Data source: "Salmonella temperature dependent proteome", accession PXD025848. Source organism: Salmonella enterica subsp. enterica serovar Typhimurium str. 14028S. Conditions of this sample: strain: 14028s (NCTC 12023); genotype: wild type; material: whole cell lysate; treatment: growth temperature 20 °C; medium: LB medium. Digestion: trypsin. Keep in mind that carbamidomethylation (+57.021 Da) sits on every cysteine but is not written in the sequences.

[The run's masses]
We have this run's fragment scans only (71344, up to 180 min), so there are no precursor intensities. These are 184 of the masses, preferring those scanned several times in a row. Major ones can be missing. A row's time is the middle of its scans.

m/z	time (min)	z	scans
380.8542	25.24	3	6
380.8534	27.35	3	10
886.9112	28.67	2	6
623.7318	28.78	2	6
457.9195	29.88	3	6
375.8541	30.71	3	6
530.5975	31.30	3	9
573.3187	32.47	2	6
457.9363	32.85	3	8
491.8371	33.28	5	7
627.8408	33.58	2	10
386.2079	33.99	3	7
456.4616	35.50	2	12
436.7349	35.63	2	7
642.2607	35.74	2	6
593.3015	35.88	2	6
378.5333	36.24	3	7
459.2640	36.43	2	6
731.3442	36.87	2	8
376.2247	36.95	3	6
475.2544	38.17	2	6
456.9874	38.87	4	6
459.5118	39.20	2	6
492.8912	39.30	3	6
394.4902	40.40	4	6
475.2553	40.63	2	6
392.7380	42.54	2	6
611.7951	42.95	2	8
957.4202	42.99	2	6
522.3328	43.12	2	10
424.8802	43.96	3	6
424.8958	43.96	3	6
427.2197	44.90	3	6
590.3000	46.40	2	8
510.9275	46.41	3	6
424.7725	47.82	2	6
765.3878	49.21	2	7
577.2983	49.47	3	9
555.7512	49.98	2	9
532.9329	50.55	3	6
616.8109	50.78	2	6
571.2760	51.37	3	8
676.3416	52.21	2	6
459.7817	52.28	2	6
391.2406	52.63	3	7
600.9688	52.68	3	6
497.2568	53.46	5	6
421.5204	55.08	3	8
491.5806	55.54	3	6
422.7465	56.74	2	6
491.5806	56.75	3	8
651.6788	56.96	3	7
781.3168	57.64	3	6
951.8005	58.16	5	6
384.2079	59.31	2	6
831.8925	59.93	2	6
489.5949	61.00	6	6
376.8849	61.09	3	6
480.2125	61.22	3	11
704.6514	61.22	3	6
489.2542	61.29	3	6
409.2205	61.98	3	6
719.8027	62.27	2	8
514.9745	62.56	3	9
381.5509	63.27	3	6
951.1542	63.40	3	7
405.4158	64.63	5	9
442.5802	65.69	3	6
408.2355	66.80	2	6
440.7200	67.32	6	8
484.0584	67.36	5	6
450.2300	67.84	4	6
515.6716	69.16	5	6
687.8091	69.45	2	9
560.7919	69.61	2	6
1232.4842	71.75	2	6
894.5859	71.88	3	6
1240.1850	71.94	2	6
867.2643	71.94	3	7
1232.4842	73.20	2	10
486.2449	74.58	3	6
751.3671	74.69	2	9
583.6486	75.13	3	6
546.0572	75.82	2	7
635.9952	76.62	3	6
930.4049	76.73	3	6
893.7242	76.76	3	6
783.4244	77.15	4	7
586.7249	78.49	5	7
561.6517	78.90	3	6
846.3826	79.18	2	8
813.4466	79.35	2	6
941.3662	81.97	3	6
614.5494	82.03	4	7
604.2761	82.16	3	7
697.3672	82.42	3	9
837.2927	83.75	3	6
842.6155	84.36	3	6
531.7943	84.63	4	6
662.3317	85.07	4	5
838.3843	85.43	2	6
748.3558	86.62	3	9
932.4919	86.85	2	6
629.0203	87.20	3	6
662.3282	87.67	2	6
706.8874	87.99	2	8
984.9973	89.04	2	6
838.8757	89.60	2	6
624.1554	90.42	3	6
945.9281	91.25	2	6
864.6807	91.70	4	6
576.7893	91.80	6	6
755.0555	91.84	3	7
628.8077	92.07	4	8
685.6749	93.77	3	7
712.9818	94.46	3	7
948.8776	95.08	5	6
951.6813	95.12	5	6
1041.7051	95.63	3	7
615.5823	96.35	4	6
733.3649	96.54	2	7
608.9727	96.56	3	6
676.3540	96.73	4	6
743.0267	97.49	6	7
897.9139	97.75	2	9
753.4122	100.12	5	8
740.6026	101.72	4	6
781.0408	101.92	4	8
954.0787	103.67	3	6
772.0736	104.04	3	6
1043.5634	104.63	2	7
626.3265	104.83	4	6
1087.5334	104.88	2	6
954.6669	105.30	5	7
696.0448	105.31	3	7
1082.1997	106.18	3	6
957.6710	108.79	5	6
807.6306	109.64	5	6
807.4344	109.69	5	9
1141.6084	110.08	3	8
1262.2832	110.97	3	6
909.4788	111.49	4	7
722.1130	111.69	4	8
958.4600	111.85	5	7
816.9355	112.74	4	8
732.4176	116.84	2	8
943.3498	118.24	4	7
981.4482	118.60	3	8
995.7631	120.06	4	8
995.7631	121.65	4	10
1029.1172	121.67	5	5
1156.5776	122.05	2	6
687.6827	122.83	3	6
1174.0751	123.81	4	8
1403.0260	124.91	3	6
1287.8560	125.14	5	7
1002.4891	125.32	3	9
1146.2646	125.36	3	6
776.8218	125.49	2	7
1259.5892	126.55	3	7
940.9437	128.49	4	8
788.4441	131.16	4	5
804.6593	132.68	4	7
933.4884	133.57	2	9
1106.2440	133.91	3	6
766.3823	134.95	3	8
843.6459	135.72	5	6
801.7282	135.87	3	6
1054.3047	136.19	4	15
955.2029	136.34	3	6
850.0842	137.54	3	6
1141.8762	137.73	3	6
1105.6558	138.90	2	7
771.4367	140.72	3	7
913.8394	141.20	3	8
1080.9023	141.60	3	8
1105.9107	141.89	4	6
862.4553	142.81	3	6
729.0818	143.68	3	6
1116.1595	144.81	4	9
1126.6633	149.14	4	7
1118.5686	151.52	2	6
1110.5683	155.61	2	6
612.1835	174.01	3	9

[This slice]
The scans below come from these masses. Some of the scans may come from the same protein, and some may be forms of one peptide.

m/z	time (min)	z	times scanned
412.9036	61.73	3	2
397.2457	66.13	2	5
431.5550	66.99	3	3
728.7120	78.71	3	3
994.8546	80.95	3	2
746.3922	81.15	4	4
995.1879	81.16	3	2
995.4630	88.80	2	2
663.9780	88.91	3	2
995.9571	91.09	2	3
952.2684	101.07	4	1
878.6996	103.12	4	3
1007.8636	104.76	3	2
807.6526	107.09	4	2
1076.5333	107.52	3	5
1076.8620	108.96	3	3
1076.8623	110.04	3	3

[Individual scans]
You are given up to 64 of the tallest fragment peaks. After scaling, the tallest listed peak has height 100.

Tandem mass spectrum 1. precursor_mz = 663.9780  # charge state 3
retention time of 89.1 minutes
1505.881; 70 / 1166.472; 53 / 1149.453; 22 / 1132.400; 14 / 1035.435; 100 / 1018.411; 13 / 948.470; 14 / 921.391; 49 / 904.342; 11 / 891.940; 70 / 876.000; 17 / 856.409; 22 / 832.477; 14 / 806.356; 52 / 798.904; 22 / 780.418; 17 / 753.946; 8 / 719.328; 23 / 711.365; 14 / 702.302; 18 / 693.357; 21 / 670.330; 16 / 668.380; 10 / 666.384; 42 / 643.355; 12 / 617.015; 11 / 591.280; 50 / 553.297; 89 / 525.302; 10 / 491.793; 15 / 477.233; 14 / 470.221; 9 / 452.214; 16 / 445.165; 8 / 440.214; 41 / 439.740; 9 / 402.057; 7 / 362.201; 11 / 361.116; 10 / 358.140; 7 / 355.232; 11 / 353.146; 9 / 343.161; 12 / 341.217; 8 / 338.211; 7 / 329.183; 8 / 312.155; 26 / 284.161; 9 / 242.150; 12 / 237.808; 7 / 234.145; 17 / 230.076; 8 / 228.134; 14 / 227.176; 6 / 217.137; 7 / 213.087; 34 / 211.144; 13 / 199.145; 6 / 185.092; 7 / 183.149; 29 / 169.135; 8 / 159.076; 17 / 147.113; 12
First choice: SAPDVQLLMNDSQNDQSK (prob. 99%)
Protein: D-galactose/methyl-galactoside binding periplasmic protein MglB (mglB, P23905)
Labelled peaks: y1 at 147.113, b2 at 159.076, internal PD-CO at 185.092, internal PD at 213.087, internal LL at 227.176, a3 at 228.134, internal ND at 230.076, y2 at 234.145, internal QL at 242.150, internal PDV at 312.155, internal VQL at 341.217, internal DVQ at 343.161, b4-H2O at 353.146, internal QLL at 355.232, internal MND at 361.116, y3 at 362.201, internal PDVQ at 440.214, internal NDSQ at 445.165, b5-H2O at 452.214, b5 at 470.221, y4 at 477.233, internal PDVQL at 553.297, y5 at 591.280, internal PDVQLL at 666.384, b7-H2O at 693.357, y6-NH3 at 702.302, b7 at 711.365, y6 at 719.328, y7 at 806.356, y8 at 921.391, y9-NH3 at 1018.411, y9 at 1035.435, y10-NH3 at 1149.453, y10 at 1166.472

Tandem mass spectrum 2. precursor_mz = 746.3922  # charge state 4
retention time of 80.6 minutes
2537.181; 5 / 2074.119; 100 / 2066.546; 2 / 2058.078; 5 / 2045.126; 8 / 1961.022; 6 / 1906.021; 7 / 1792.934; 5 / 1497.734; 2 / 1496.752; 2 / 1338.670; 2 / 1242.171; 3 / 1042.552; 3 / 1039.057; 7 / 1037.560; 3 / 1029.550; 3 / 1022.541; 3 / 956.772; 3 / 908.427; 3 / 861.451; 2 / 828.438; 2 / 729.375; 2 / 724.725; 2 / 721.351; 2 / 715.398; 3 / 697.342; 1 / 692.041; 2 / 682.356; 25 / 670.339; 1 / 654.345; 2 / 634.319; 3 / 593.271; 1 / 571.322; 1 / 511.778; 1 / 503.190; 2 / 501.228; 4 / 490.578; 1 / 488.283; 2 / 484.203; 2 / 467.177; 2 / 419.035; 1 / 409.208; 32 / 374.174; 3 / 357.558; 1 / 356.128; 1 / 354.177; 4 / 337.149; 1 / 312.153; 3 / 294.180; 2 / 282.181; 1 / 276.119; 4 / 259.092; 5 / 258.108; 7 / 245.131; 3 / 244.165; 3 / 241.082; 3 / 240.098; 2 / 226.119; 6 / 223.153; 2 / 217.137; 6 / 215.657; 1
First choice: LSELEARDKPEEVKPAPAIPPVDPQQE (prob. 90%)
Protein: Ubiquinone biosynthesis accessory factor UbiK (ubiK, Q8ZLY9)
Labelled peaks: internal PQ at 226.119, y2-H2O at 258.108, y2-NH3 at 259.092, y2 at 276.119, internal PAI at 282.181, internal PPV at 294.180, b3-H2O at 312.153, internal PQQ at 354.177, internal PPVD at 409.208, y4-NH3 at 484.203, y4 at 501.228, internal PPVDPQ at 634.319, b18+++ at 654.345, b19+++ at 692.041, b15++ at 861.451, b19++ at 1037.560, b9 at 1042.552, b13 at 1496.752, b16 at 1792.934, b18 at 1961.022, b19 at 2074.119

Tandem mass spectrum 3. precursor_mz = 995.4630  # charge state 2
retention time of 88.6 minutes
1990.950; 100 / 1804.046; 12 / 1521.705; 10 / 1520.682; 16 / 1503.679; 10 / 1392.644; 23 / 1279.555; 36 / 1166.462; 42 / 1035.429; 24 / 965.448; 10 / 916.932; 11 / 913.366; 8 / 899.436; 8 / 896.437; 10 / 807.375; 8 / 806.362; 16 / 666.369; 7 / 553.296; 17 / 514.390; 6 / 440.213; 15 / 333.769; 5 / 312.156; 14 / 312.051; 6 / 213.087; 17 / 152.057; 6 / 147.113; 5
The same neutral mass as scan 1, at another charge and at about the same time. The peaks in common include that scan's y1, y7, y9 and y10.
First choice: SAPDVQLLMNDSQNDQSK (prob. 90%)
Protein: D-galactose/methyl-galactoside binding periplasmic protein MglB (mglB, P23905)
Labelled peaks: y1 at 147.113, internal PDV at 312.156, internal PDVQ at 440.213, internal PDVQL at 553.296, y7 at 806.362, y9 at 1035.429, y10 at 1166.462, y11 at 1279.555, y12 at 1392.644, y13-NH3 at 1503.679, y13 at 1520.682

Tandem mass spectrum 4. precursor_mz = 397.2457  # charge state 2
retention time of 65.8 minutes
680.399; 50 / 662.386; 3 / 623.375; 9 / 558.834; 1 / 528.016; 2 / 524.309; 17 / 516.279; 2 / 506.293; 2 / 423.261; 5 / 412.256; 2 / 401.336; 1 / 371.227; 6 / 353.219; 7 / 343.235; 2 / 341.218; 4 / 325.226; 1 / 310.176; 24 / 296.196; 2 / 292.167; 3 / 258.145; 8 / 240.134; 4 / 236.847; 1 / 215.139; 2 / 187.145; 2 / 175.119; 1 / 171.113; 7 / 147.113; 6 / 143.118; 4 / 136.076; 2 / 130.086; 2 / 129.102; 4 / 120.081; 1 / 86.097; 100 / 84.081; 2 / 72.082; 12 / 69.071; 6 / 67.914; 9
First choice: IGVTIYK (prob. 99%)
Protein: D-galactose/methyl-galactoside binding periplasmic protein MglB (mglB, P23905)
Labelled peaks: imm V at 72.082, imm K-NH3 at 84.081, imm L/I at 86.097, y1-H2O at 129.102, y1-NH3 at 130.086, imm Y at 136.076, a2 at 143.118, y1 at 147.113, b2 at 171.113, internal TI-CO at 187.145, internal TI at 215.139, internal GVT-H2O at 240.134, internal GVT at 258.145, y2-H2O at 292.167, y2 at 310.176, a4 at 343.235, b4-H2O at 353.219, b4 at 371.227, y3 at 423.261, y4-H2O at 506.293, y4 at 524.309, y5 at 623.375, y6-H2O at 662.386, y6 at 680.399

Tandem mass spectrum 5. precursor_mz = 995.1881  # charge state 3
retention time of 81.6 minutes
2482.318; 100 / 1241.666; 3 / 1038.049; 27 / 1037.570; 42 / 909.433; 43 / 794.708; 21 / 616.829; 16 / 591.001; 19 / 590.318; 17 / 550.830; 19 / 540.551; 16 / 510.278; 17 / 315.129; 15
First choice: LSELEARDKPEEVKPAPAIPPVDPQQE at M+1 (prob. 60%)
Protein: Ubiquinone biosynthesis accessory factor UbiK (ubiK, Q8ZLY9), if the peptide is right
Labelled peaks: y8 at 909.433, b19++ at 1037.570, b23++ at 1241.666, b23 at 2482.318

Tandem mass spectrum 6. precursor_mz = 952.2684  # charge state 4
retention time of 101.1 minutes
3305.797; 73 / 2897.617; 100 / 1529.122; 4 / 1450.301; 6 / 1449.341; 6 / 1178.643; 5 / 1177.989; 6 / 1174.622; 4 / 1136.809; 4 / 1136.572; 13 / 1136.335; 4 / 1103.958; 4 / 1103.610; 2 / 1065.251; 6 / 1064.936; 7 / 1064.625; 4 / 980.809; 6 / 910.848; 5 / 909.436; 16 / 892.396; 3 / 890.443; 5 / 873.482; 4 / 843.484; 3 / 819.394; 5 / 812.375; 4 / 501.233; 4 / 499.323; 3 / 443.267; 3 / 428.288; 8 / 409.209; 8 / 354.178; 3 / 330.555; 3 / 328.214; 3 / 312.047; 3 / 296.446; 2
First choice: LALLEQRLSELEARDKPEEVKPAPAIPPVDPQQE (prob. 60%)
Protein: Ubiquinone biosynthesis accessory factor UbiK (ubiK, Q8ZLY9), if the peptide is right
Labelled peaks: internal PQQ at 354.178, internal PPVD at 409.209, y4 at 501.233, y7 at 812.375, y8-NH3 at 892.396, y8 at 909.436, b26 at 2897.617, b30 at 3305.797

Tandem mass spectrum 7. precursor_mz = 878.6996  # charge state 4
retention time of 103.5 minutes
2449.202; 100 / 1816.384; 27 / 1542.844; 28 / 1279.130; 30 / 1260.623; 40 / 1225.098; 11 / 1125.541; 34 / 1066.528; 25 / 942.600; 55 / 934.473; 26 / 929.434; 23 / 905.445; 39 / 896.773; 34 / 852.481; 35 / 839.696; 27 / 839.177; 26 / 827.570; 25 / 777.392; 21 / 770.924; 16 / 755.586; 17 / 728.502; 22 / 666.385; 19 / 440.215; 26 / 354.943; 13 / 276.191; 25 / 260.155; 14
First choice: SAPDVQLLMNDSQNDQSKQNDQIDVLLAKGVK (prob. 60%)
Protein: D-galactose/methyl-galactoside binding periplasmic protein MglB (mglB, P23905), if the peptide is right
Labelled peaks: internal PDVQ at 440.215, internal PDVQLL at 666.385, y7 at 728.502, y14++ at 770.924, y8 at 827.570, y30++++ at 839.177, y24+++ at 896.773, y25+++ at 934.473, y9 at 942.600, y23++ at 1279.130

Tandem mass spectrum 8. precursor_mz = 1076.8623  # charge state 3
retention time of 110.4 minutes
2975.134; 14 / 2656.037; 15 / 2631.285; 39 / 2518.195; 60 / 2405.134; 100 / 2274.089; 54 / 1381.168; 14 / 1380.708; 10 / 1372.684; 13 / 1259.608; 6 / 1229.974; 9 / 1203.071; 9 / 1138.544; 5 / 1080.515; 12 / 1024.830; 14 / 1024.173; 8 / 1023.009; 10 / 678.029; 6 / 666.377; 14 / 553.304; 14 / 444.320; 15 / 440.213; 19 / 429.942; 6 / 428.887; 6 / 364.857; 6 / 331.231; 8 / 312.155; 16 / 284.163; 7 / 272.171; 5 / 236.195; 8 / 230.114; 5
First choice: SAPDVQLLMNDSQN[Deamidated]DQSKQNDQIDVLLAK (prob. 30%); alternatively SAPDVQLLMNDSQNDQSKQN[Deamidated]DQIDVLLAK (prob. 30%); alternatively SAPDVQLLMNDSQNDQSKQ[Deamidated]NDQIDVLLAK (prob. 5%); alternatively SAPDVQLLMNDSQNDQSKQNDQ[Deamidated]IDVLLAK (prob. 5%)
Protein: D-galactose/methyl-galactoside binding periplasmic protein MglB (mglB, P23905), if the peptide is right
Labelled peaks (best match): internal PDV at 312.155, y3 at 331.231, internal PDVQ at 440.213, y4 at 444.320, internal PDVQLL at 666.377, y18++ at 1023.009, y27+++ at 1024.173, y19++ at 1080.515, y21++ at 1203.071, y22++ at 1259.608, y20 at 2274.089, y21 at 2405.134, y22 at 2518.195, y23 at 2631.285

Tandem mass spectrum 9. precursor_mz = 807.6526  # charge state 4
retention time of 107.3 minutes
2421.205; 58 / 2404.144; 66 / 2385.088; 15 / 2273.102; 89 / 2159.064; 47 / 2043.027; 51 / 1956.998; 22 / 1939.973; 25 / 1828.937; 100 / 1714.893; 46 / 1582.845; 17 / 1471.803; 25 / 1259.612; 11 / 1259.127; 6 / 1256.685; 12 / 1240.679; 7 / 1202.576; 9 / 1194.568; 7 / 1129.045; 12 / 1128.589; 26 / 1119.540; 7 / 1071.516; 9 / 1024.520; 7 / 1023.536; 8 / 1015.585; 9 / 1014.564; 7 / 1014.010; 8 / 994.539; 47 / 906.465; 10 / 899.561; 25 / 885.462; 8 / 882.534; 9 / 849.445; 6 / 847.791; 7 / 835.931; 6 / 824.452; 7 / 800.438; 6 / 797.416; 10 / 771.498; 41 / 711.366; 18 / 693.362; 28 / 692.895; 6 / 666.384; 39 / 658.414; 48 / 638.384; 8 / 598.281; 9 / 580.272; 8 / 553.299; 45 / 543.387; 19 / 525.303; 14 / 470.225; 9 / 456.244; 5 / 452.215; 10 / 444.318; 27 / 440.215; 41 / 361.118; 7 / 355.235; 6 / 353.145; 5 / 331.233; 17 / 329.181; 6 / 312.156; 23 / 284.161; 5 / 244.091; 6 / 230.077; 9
Against scan 1, this peptide measures about 1237.67 Da heavier. Recurring here: scan 1's b5 and b7. Moved by the same mass: scan 1's y2 to 1471.803 (y13 here), y4 to 1714.893 (y15 here), y5 to 1828.937 (y16 here), y6 to 1956.998 (y17 here), y8 to 2159.064 (y19 here).
First choice: SAPDVQLLMNDSQNDQSKQNDQIDVLLAK (prob. 99%)
Protein: D-galactose/methyl-galactoside binding periplasmic protein MglB (mglB, P23905)
Labelled peaks: internal ND at 230.077, internal DQ at 244.091, internal PDV at 312.156, y3 at 331.233, b4-H2O at 353.145, internal QLL at 355.235, internal MND at 361.118, internal PDVQ at 440.215, y4 at 444.318, b5-H2O at 452.215, internal DVQL at 456.244, b5 at 470.225, y5 at 543.387, internal PDVQL at 553.299, b6-H2O at 580.272, b6 at 598.281, y6 at 658.414, internal PDVQLL at 666.384, y12++ at 692.895, b7-H2O at 693.362, b7 at 711.366, y7 at 771.498, y14++ at 800.438, b8 at 824.452, y15-NH3++ at 849.445, y8-NH3 at 882.534, y8 at 899.561, y16-NH3++ at 906.465, y18-NH3++ at 1014.010, y19-NH3++ at 1071.516, y21++ at 1202.576, y11 at 1256.685, y22++ at 1259.127, y13 at 1471.803, y14-NH3 at 1582.845, y15 at 1714.893, y16 at 1828.937, y17-NH3 at 1939.973, y17 at 1956.998, y19 at 2159.064, y20 at 2273.102, y21 at 2404.144

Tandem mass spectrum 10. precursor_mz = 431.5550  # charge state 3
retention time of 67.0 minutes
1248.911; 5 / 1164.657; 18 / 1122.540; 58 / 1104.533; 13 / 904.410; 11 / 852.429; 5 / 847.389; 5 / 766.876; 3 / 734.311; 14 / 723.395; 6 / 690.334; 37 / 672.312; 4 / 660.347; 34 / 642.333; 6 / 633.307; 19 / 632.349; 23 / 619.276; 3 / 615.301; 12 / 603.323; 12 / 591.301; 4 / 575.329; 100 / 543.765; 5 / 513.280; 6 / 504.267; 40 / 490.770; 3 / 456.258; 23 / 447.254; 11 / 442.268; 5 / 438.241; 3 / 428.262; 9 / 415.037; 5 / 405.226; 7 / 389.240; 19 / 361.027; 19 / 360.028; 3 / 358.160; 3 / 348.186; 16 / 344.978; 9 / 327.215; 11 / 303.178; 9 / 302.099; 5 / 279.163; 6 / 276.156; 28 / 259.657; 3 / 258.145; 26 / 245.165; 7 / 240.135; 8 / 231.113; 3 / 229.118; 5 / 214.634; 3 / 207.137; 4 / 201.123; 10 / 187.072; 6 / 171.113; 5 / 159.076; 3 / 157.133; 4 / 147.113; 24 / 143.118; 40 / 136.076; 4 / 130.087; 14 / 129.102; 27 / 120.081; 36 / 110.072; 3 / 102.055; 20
First choice: GIREFGEDIEK (prob. 99%)
Protein: Ubiquinone biosynthesis accessory factor UbiK (ubiK, Q8ZLY9)
Labelled peaks: imm E at 102.055, imm F at 120.081, y1-H2O at 129.102, y1-NH3 at 130.087, a2 at 143.118, y1 at 147.113, internal GE-CO at 159.076, b2 at 171.113, internal GE at 187.072, internal DI-CO at 201.123, internal DI at 229.118, y2-H2O at 258.145, y2 at 276.156, internal GED at 302.099, b3 at 327.215, internal EDI at 358.160, y3 at 389.240, a4 at 428.262, b4 at 456.258, y4 at 504.267, a5 at 575.329, b5 at 603.323, y5-H2O at 615.301, a6 at 632.349, y5 at 633.307, b6-H2O at 642.333, b6 at 660.347, y6 at 690.334, b8 at 904.410, y9-H2O at 1104.533, y9 at 1122.540

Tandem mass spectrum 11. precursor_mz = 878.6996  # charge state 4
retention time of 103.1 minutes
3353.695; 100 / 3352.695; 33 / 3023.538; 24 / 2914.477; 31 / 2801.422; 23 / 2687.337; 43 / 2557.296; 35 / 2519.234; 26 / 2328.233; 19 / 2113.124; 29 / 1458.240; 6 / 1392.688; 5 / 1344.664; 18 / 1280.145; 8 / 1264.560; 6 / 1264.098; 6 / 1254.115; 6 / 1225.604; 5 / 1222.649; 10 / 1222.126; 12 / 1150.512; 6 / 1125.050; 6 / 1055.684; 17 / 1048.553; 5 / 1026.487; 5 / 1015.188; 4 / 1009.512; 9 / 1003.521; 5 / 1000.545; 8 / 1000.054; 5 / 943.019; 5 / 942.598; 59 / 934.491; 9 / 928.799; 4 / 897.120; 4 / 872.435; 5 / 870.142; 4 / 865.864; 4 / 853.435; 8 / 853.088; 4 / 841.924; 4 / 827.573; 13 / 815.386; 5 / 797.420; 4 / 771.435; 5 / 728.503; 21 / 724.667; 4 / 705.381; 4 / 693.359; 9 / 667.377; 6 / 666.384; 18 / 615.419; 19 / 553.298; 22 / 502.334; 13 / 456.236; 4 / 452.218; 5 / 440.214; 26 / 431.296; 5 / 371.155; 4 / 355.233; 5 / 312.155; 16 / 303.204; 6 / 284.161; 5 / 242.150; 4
Compared with scan 9, the neutral mass is about 284.19 Da heavier. Shifted by that mass: that scan's y3 to 615.419 (y6 here), y4 to 728.503 (y7 here), y5 to 827.573 (y8 here), y6 to 942.598 (y9 here), y7 to 1055.684 (y10 here).
First choice: SAPDVQLLMNDSQNDQSKQNDQIDVLLAKGVK (prob. 99%)
Protein: D-galactose/methyl-galactoside binding periplasmic protein MglB (mglB, P23905)
Labelled peaks: internal QL at 242.150, y3 at 303.204, internal PDV at 312.155, internal QLL at 355.233, b4 at 371.155, y4 at 431.296, internal PDVQ at 440.214, b5-H2O at 452.218, y5 at 502.334, internal PDVQL at 553.298, y6 at 615.419, internal PDVQLL at 666.384, b7-H2O at 693.359, y7 at 728.503, y8 at 827.573, y23+++ at 853.088, y25+++ at 934.491, y9 at 942.598, y18++ at 1000.054, y19-NH3++ at 1048.553, y10 at 1055.684, y22++ at 1222.126, y24++ at 1344.664, y25-NH3++ at 1392.688, y19 at 2113.124, y21 at 2328.233, y23 at 2557.296, y25 at 2801.422, y26 at 2914.477, y30 at 3353.695

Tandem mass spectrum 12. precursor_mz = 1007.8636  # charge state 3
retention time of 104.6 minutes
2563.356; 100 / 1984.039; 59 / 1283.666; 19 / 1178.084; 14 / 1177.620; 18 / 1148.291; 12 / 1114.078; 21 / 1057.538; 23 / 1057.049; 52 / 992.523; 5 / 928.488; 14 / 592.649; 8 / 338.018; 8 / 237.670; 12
First choice: LGTDAPLQLEGAQVTTPAFNELRANPAAR (prob. 60%)
Protein: DNA polymerase III subunit psi (holD, A0A0F6BBA0), if the peptide is right
Labelled peaks: y17++ at 928.488, y19++ at 992.523, y20++ at 1057.049, y22++ at 1177.620, y19 at 1984.039

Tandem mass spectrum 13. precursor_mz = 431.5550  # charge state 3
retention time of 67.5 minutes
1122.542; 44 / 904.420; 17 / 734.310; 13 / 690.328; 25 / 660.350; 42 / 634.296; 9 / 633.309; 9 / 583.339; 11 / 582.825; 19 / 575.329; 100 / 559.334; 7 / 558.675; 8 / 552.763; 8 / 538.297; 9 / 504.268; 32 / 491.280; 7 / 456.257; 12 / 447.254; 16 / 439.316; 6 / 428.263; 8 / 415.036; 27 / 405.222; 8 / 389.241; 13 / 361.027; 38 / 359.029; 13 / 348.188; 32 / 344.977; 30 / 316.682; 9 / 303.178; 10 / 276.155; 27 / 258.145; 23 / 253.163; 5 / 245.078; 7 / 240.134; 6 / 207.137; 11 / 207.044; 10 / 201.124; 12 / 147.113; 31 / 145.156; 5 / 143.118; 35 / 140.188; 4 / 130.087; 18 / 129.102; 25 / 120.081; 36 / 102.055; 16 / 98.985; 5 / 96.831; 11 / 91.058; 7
Same precursor as scan 10. The peaks in common include scan 10's b8, y1, y2, y3, y4, y5, y6 and y9.
First choice: GIREFGEDIEK (prob. 99%)
Protein: Ubiquinone biosynthesis accessory factor UbiK (ubiK, Q8ZLY9)
Labelled peaks: imm E at 102.055, imm F at 120.081, y1-H2O at 129.102, y1-NH3 at 130.087, a2 at 143.118, y1 at 147.113, internal ED at 245.078, y2-H2O at 258.145, y2 at 276.155, y3 at 389.241, a4 at 428.263, b4 at 456.257, y4 at 504.268, y9-H2O++ at 552.763, y5 at 633.309, b6 at 660.350, y6 at 690.328, b8 at 904.420, y9 at 1122.542

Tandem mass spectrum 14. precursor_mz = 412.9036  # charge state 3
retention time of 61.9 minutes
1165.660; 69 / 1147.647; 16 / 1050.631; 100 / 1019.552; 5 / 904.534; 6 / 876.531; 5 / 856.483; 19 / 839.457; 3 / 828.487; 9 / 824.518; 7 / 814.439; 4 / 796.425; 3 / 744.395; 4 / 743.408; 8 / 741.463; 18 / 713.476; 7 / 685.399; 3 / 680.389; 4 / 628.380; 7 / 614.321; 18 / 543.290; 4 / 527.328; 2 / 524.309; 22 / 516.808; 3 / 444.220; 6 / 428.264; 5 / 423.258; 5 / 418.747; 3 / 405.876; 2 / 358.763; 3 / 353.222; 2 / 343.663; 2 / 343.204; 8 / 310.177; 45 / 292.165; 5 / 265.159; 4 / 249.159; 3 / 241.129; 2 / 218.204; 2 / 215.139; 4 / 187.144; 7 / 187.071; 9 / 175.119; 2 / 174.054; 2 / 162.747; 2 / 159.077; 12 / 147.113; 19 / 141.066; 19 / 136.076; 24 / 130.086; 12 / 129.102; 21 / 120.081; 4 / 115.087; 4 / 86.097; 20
Against scan 4, the neutral mass is about 443.21 Da heavier. The peaks in common include scan 4's y1, y2, y3 and y4. Moved by the same mass: scan 4's b2 to 614.321 (b6 here), b4 to 814.439 (b8 here).
First choice: ADTRIGVTIYK (prob. 99%)
Protein: D-galactose/methyl-galactoside binding periplasmic protein MglB (mglB, P23905)
Labelled peaks: imm L/I at 86.097, y1-H2O at 129.102, y1-NH3 at 130.086, imm Y at 136.076, y1 at 147.113, a2 at 159.077, b2 at 187.071, internal TI-CO at 187.144, internal TI at 215.139, y2-H2O at 292.165, y2 at 310.177, y3 at 423.258, internal TRIG at 428.264, b4 at 444.220, y9-H2O++ at 516.808, y4 at 524.309, b6 at 614.321, b8-H2O at 796.425, b8 at 814.439, y9 at 1050.631, y10-H2O at 1147.647, y10 at 1165.660

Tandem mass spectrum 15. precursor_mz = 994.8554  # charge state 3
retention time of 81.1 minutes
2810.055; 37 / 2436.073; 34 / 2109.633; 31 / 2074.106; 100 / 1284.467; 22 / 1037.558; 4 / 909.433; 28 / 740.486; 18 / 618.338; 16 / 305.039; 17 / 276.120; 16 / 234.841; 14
Same neutral mass as scan 2, in a different charge state. Shared peaks include scan 2's b19, b19++ and y2.
First choice: LSELEARDKPEEVKPAPAIPPVDPQQE (prob. 60%)
Protein: Ubiquinone biosynthesis accessory factor UbiK (ubiK, Q8ZLY9), if the peptide is right
Labelled peaks: y2 at 276.120, y8 at 909.433, b19++ at 1037.558, b19 at 2074.106

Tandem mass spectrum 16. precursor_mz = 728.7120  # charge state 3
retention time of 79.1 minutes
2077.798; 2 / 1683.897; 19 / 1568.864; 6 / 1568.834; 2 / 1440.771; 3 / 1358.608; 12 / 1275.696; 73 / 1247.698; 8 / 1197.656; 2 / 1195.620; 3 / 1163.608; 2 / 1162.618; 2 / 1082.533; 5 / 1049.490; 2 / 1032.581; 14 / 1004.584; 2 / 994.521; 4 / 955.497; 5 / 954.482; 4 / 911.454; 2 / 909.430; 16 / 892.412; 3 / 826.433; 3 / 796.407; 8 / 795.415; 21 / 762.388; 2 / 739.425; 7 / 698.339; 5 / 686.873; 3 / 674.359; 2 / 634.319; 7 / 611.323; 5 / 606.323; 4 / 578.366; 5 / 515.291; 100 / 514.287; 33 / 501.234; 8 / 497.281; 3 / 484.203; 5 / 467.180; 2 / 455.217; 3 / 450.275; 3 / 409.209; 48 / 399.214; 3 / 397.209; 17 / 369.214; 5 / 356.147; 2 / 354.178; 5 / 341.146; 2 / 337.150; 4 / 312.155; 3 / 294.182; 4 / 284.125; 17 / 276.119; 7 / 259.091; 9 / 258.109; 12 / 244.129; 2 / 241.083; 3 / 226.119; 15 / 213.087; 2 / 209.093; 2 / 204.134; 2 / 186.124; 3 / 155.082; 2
Compared with scan 2, the neutral mass is about 798.43 Da lighter. Recurring here: scan 2's y2 and y4. Shifted by that mass: scan 2's b9 to 244.129 (b2 here), b13 to 698.339 (b6 here), b16 to 994.521 (b9 here), b18 to 1162.618 (b11 here), b19 to 1275.696 (b12 here).
First choice: DKPEEVKPAPAIPPVDPQQE (prob. 99%)
Protein: Ubiquinone biosynthesis accessory factor UbiK (ubiK, Q8ZLY9)
Labelled peaks: b2-H2O at 226.119, b2 at 244.129, y2-H2O at 258.109, y2-NH3 at 259.091, y2 at 276.119, internal PPV at 294.182, internal PVD at 312.155, internal DPQ at 341.146, internal PQQ at 354.178, internal PEE at 356.147, internal PPVD at 409.209, internal PAPAI at 450.275, internal PEEV at 455.217, y4-NH3 at 484.203, y4 at 501.234, internal PPVDPQ at 634.319, b13++ at 686.873, b6 at 698.339, b7 at 826.433, y8-NH3 at 892.412, y8 at 909.430, b9 at 994.521, b11 at 1162.618, a12 at 1247.698, b12 at 1275.696, y15-NH3 at 1568.834, b15 at 1568.864, b16 at 1683.897

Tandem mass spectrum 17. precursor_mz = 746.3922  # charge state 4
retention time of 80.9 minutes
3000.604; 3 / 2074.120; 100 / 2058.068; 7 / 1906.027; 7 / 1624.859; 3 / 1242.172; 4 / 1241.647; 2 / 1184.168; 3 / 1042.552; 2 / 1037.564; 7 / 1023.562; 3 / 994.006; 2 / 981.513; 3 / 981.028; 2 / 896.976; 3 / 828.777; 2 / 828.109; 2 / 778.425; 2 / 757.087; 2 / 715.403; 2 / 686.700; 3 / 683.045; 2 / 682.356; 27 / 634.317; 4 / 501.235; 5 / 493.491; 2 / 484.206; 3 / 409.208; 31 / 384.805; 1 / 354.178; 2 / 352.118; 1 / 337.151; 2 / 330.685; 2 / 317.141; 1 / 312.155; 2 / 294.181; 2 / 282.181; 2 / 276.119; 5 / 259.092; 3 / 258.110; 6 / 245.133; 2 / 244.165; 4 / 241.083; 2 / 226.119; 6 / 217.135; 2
Same precursor as scan 2 and at about the same time. The peaks in common include scan 2's b9, b19, b19++, y2 and y4.
First choice: LSELEARDKPEEVKPAPAIPPVDPQQE (prob. 90%)
Protein: Ubiquinone biosynthesis accessory factor UbiK (ubiK, Q8ZLY9)
Labelled peaks: internal PQ at 226.119, y2-H2O at 258.110, y2-NH3 at 259.092, y2 at 276.119, internal PAI at 282.181, internal PPV at 294.181, b3-H2O at 312.155, internal PQQ at 354.178, internal PPVD at 409.208, y4-NH3 at 484.206, y4 at 501.235, internal PPVDPQ at 634.317, b23+++ at 828.109, b16++ at 896.976, b18++ at 981.028, b19++ at 1037.564, b9 at 1042.552, b14 at 1624.859, b19 at 2074.120

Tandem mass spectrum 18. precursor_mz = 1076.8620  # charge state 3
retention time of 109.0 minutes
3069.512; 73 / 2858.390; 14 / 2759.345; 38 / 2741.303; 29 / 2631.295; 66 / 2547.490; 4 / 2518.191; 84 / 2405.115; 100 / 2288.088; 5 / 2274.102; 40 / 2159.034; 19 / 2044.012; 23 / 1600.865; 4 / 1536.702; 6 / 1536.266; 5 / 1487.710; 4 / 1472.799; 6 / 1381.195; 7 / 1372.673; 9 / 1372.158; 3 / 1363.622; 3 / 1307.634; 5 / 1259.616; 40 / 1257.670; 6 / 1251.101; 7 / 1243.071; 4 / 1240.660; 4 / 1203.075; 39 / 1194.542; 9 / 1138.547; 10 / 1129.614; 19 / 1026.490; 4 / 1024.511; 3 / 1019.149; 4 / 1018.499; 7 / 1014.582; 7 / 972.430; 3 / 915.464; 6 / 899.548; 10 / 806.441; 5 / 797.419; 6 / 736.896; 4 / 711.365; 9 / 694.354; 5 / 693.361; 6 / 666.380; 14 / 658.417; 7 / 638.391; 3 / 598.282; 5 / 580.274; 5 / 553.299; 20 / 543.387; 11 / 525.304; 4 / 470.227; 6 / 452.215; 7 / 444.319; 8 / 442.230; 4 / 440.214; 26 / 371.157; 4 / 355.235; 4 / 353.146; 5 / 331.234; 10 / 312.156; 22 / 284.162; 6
Relative to scan 9, this peptide measures about 0.98 Da heavier. The peaks in common include scan 9's b5, b6, b7, y3, y4, y5, y6 and y8. Shifted by that mass, divided by the ion's charge: scan 9's y11 to 1257.670, y13 to 1472.799, y20 to 2274.102, y21 to 2405.115, y21++ to 1203.075.
First choice: SAPDVQLLMNDSQNDQSKQN[Deamidated]DQIDVLLAK (prob. 98%)
Protein: D-galactose/methyl-galactoside binding periplasmic protein MglB (mglB, P23905)
Labelled peaks: internal PDV at 312.156, y3 at 331.234, b4-H2O at 353.146, internal QLL at 355.235, b4 at 371.157, internal PDVQ at 440.214, a5 at 442.230, y4 at 444.319, b5-H2O at 452.215, b5 at 470.227, y5 at 543.387, internal PDVQL at 553.299, b6-H2O at 580.274, b6 at 598.282, y6 at 658.417, internal PDVQLL at 666.380, b7-H2O at 693.361, b7-NH3 at 694.354, b7 at 711.365, y13++ at 736.896, b8-H2O at 806.441, y8 at 899.548, y16++ at 915.464, y9 at 1014.582, y10 at 1129.614, y21-NH3++ at 1194.542, y21++ at 1203.075, y11-NH3 at 1240.660, y22-NH3++ at 1251.101, y11 at 1257.670, y22++ at 1259.616, y23-NH3++ at 1307.634, y13 at 1472.799, y14 at 1600.865, y20 at 2274.102, y21 at 2405.115, y22 at 2518.191, y23 at 2631.295, y24-H2O at 2741.303, y24 at 2759.345, y25 at 2858.390

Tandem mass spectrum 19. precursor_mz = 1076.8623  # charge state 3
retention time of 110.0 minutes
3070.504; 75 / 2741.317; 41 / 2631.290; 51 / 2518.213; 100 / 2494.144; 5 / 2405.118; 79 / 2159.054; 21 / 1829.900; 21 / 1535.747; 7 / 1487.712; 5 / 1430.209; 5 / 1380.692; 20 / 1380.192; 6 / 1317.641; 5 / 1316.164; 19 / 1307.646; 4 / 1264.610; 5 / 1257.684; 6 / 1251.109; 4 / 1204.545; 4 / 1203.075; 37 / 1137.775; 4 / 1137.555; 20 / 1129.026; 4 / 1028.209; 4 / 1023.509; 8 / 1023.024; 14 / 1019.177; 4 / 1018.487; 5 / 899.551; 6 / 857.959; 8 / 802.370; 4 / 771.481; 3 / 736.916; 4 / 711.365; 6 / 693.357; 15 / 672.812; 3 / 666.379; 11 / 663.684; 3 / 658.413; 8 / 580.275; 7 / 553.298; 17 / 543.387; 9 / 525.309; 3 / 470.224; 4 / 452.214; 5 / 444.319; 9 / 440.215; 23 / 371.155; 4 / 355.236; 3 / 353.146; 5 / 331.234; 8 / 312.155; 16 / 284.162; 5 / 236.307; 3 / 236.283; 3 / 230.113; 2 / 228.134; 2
Same precursor as scan 18. The peaks in common include that scan's y5, y6, y8, y11, y21, y21++, y22 and y23.
First choice: SAPDVQLLMNDSQNDQSKQN[Deamidated]DQIDVLLAK (prob. 60%); alternatively SAPDVQLLMNDSQN[Deamidated]DQSKQNDQIDVLLAK (prob. 20%); alternatively SAPDVQLLMNDSQNDQSKQ[Deamidated]NDQIDVLLAK (prob. 15%)
Protein: D-galactose/methyl-galactoside binding periplasmic protein MglB (mglB, P23905)
Labelled peaks (best match): a3 at 228.134, internal PDV at 312.155, y3 at 331.234, b4-H2O at 353.146, internal QLL at 355.236, b4 at 371.155, internal PDVQ at 440.215, y4 at 444.319, b5-H2O at 452.214, b5 at 470.224, y5 at 543.387, internal PDVQL at 553.298, b6-H2O at 580.275, y6 at 658.413, internal PDVQLL at 666.379, b7-H2O at 693.357, b7 at 711.365, y13++ at 736.916, y8 at 899.551, y18++ at 1023.024, y20-NH3++ at 1129.026, y20++ at 1137.555, y21++ at 1203.075, y22-NH3++ at 1251.109, y11 at 1257.684, y23-NH3++ at 1307.646, y23++ at 1316.164, y24++ at 1380.192, y24++ isotope at 1380.692, y27++ at 1535.747, y16 at 1829.900, y21 at 2405.118, y22 at 2518.213, y23 at 2631.290, y24-H2O at 2741.317, y27 at 3070.504

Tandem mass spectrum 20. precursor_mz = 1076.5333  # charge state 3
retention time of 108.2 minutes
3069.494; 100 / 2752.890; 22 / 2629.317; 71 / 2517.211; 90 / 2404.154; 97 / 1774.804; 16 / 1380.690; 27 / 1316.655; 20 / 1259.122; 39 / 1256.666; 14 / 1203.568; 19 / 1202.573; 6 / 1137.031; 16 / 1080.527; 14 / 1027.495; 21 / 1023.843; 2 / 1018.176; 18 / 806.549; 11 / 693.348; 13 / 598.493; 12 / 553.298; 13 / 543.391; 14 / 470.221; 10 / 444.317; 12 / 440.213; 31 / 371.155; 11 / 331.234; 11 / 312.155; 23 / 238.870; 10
The same neutral mass as scan 9, in a different charge state. Shared peaks include that scan's b5, y3, y4, y5, y11, y21, y21++ and y22++.
First choice: SAPDVQLLMNDSQNDQSKQNDQIDVLLAK (prob. 90%)
Protein: D-galactose/methyl-galactoside binding periplasmic protein MglB (mglB, P23905)
Labelled peaks: internal PDV at 312.155, y3 at 331.234, b4 at 371.155, internal PDVQ at 440.213, y4 at 444.317, b5 at 470.221, y5 at 543.391, internal PDVQL at 553.298, b7-H2O at 693.348, y27+++ at 1023.843, y20++ at 1137.031, y21++ at 1202.573, y11 at 1256.666, y22++ at 1259.122, y21 at 2404.154, y22 at 2517.211, y27 at 3069.494

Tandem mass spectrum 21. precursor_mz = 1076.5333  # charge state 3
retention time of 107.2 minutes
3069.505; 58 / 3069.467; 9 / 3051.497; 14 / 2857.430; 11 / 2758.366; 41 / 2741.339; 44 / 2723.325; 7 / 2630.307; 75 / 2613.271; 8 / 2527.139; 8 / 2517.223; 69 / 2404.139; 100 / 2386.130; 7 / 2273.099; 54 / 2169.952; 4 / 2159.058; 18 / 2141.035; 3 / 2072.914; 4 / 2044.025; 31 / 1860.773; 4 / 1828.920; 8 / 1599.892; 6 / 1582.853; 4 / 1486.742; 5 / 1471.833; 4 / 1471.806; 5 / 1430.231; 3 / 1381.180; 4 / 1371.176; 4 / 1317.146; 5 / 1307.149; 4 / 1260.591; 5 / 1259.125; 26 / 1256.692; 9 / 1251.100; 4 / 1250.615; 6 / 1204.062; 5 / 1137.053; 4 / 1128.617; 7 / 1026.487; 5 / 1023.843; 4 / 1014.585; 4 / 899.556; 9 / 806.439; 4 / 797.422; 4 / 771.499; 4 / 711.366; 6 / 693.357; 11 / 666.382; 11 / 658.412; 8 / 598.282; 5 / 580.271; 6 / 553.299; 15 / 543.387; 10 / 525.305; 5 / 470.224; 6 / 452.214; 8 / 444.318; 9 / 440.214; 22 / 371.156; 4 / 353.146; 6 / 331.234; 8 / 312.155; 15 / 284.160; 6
The same precursor as scan 20. The peaks in common include that scan's y5, y11, y20++, y21, y22, y22++, y27 and y27+++.
First choice: SAPDVQLLMNDSQNDQSKQNDQIDVLLAK (prob. 99%)
Protein: D-galactose/methyl-galactoside binding periplasmic protein MglB (mglB, P23905)
Labelled peaks: internal PDV at 312.155, y3 at 331.234, b4-H2O at 353.146, b4 at 371.156, internal PDVQ at 440.214, y4 at 444.318, b5-H2O at 452.214, b5 at 470.224, y5 at 543.387, internal PDVQL at 553.299, b6-H2O at 580.271, b6 at 598.282, y6 at 658.412, internal PDVQLL at 666.382, b7-H2O at 693.357, b7 at 711.366, y7 at 771.499, b8-H2O at 806.439, y8 at 899.556, y9 at 1014.585, y27+++ at 1023.843, y10 at 1128.617, y20++ at 1137.053, y11 at 1256.692, y22++ at 1259.125, y23-NH3++ at 1307.149, y24-NH3++ at 1371.176, y13 at 1471.806, y26++ at 1486.742, y14-NH3 at 1582.853, y18 at 2044.025, y19-H2O at 2141.035, y19 at 2159.058, y20 at 2273.099, y21-H2O at 2386.130, y21 at 2404.139, y22 at 2517.223, y23-NH3 at 2613.271, y23 at 2630.307, y24-NH3 at 2741.339, y24 at 2758.366, y25 at 2857.430, y27-H2O at 3051.497, y27 at 3069.505

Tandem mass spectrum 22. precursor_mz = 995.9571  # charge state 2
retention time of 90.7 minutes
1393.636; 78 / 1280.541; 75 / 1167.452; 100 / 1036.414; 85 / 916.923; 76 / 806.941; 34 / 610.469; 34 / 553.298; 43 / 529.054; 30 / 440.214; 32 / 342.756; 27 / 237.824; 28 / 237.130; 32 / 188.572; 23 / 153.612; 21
First choice: SAPDVQLLMNDSQN[Deamidated]DQSK (prob. 35%); alternatively SAPDVQLLMN[Deamidated]DSQNDQSK (prob. 35%); alternatively SAPDVQLLMNDSQ[Deamidated]NDQSK (prob. 5%); alternatively SAPDVQLLMNDSQNDQ[Deamidated]SK (prob. 5%)
Protein: D-galactose/methyl-galactoside binding periplasmic protein MglB (mglB, P23905)
Labelled peaks (best match): internal PDVQ at 440.214, internal PDVQL at 553.298, y16++ at 916.923, y9 at 1036.414, y10 at 1167.452, y11 at 1280.541, y12 at 1393.636

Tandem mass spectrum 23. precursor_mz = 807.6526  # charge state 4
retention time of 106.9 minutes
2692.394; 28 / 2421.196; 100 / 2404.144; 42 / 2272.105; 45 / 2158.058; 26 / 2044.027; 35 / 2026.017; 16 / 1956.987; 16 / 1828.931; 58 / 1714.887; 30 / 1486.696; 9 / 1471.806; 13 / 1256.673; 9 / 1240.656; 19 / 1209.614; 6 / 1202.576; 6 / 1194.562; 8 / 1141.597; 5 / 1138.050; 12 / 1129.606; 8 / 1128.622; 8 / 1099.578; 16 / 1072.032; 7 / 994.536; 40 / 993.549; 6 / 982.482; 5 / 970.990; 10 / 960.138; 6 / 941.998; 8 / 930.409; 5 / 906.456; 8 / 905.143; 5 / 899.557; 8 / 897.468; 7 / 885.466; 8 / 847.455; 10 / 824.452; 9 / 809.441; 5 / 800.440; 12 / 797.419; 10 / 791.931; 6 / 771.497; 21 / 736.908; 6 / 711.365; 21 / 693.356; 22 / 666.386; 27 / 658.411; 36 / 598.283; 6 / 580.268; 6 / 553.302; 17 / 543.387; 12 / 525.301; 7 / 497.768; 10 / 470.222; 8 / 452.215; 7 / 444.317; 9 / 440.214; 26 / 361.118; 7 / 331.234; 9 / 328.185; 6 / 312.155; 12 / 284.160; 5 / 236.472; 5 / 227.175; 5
The same precursor as scan 9 and at about the same time. Recurring here: that scan's y11, y13, y14++, y15, y16, y17, y21 and y21++.
First choice: SAPDVQLLMNDSQNDQSKQNDQIDVLLAK (prob. 99%)
Protein: D-galactose/methyl-galactoside binding periplasmic protein MglB (mglB, P23905)
Labelled peaks: internal LL at 227.175, internal PDV at 312.155, internal IDV at 328.185, y3 at 331.234, internal MND at 361.118, internal PDVQ at 440.214, y4 at 444.317, b5-H2O at 452.215, b5 at 470.222, y5 at 543.387, b6-H2O at 580.268, b6 at 598.283, y6 at 658.411, internal PDVQLL at 666.386, b7-H2O at 693.356, b7 at 711.365, y7 at 771.497, y14-NH3++ at 791.931, y14++ at 800.440, b8 at 824.452, y8 at 899.557, y16-NH3++ at 906.456, y10 at 1128.622, y21++ at 1202.576, y11 at 1256.673, y13 at 1471.806, y15 at 1714.887, y16 at 1828.931, y17 at 1956.987, y18-H2O at 2026.017, y18 at 2044.027, y21 at 2404.144

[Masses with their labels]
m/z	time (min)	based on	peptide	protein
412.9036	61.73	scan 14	ADTRIGVTIYK	mglB
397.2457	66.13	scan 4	IGVTIYK	mglB
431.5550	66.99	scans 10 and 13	GIREFGEDIEK	ubiK
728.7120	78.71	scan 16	DKPEEVKPAPAIPPVDPQQE	ubiK
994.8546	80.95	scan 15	LSELEARDKPEEVKPAPAIPPVDPQQE (uncertain)	ubiK, if the peptide is right
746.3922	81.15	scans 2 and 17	LSELEARDKPEEVKPAPAIPPVDPQQE	ubiK
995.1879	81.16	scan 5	LSELEARDKPEEVKPAPAIPPVDPQQE at M+1 (uncertain)	ubiK, if the peptide is right
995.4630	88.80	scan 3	SAPDVQLLMNDSQNDQSK	mglB
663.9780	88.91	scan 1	SAPDVQLLMNDSQNDQSK	mglB
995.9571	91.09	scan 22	SAPDVQLLMNDSQN[Deamidated]DQSK (site uncertain)	mglB
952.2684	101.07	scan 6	LALLEQRLSELEARDKPEEVKPAPAIPPVDPQQE (uncertain)	ubiK, if the peptide is right
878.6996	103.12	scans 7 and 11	SAPDVQLLMNDSQNDQSKQNDQIDVLLAKGVK	mglB
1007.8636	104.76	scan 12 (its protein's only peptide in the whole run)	LGTDAPLQLEGAQVTTPAFNELRANPAAR (uncertain)	holD, if the peptide is right (rests on one peptide)
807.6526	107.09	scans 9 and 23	SAPDVQLLMNDSQNDQSKQNDQIDVLLAK	mglB
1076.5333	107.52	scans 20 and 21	SAPDVQLLMNDSQNDQSKQNDQIDVLLAK	mglB
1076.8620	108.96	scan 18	SAPDVQLLMNDSQNDQSKQN[Deamidated]DQIDVLLAK	mglB
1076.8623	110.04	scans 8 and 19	SAPDVQLLMNDSQNDQSKQN[Deamidated]DQIDVLLAK (site uncertain)	mglB

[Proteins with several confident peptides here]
- Scans 1, 3, 4, 9, 11, 14, 18, 19, 20, 21, 22 and 23: 5 peptides of D-galactose/methyl-galactoside binding periplasmic protein MglB (mglB, P23905). These scans cover residues 24-34 and 53-84 of its 332 residues. Scans 7 and 8 may belong here too.
- Scans 2, 10, 13, 16 and 17: 3 peptides of Ubiquinone biosynthesis accessory factor UbiK (ubiK, Q8ZLY9). These scans cover residues 41-51 and 93-119 of its 119 residues. Scans 5, 6 and 15 may belong here too.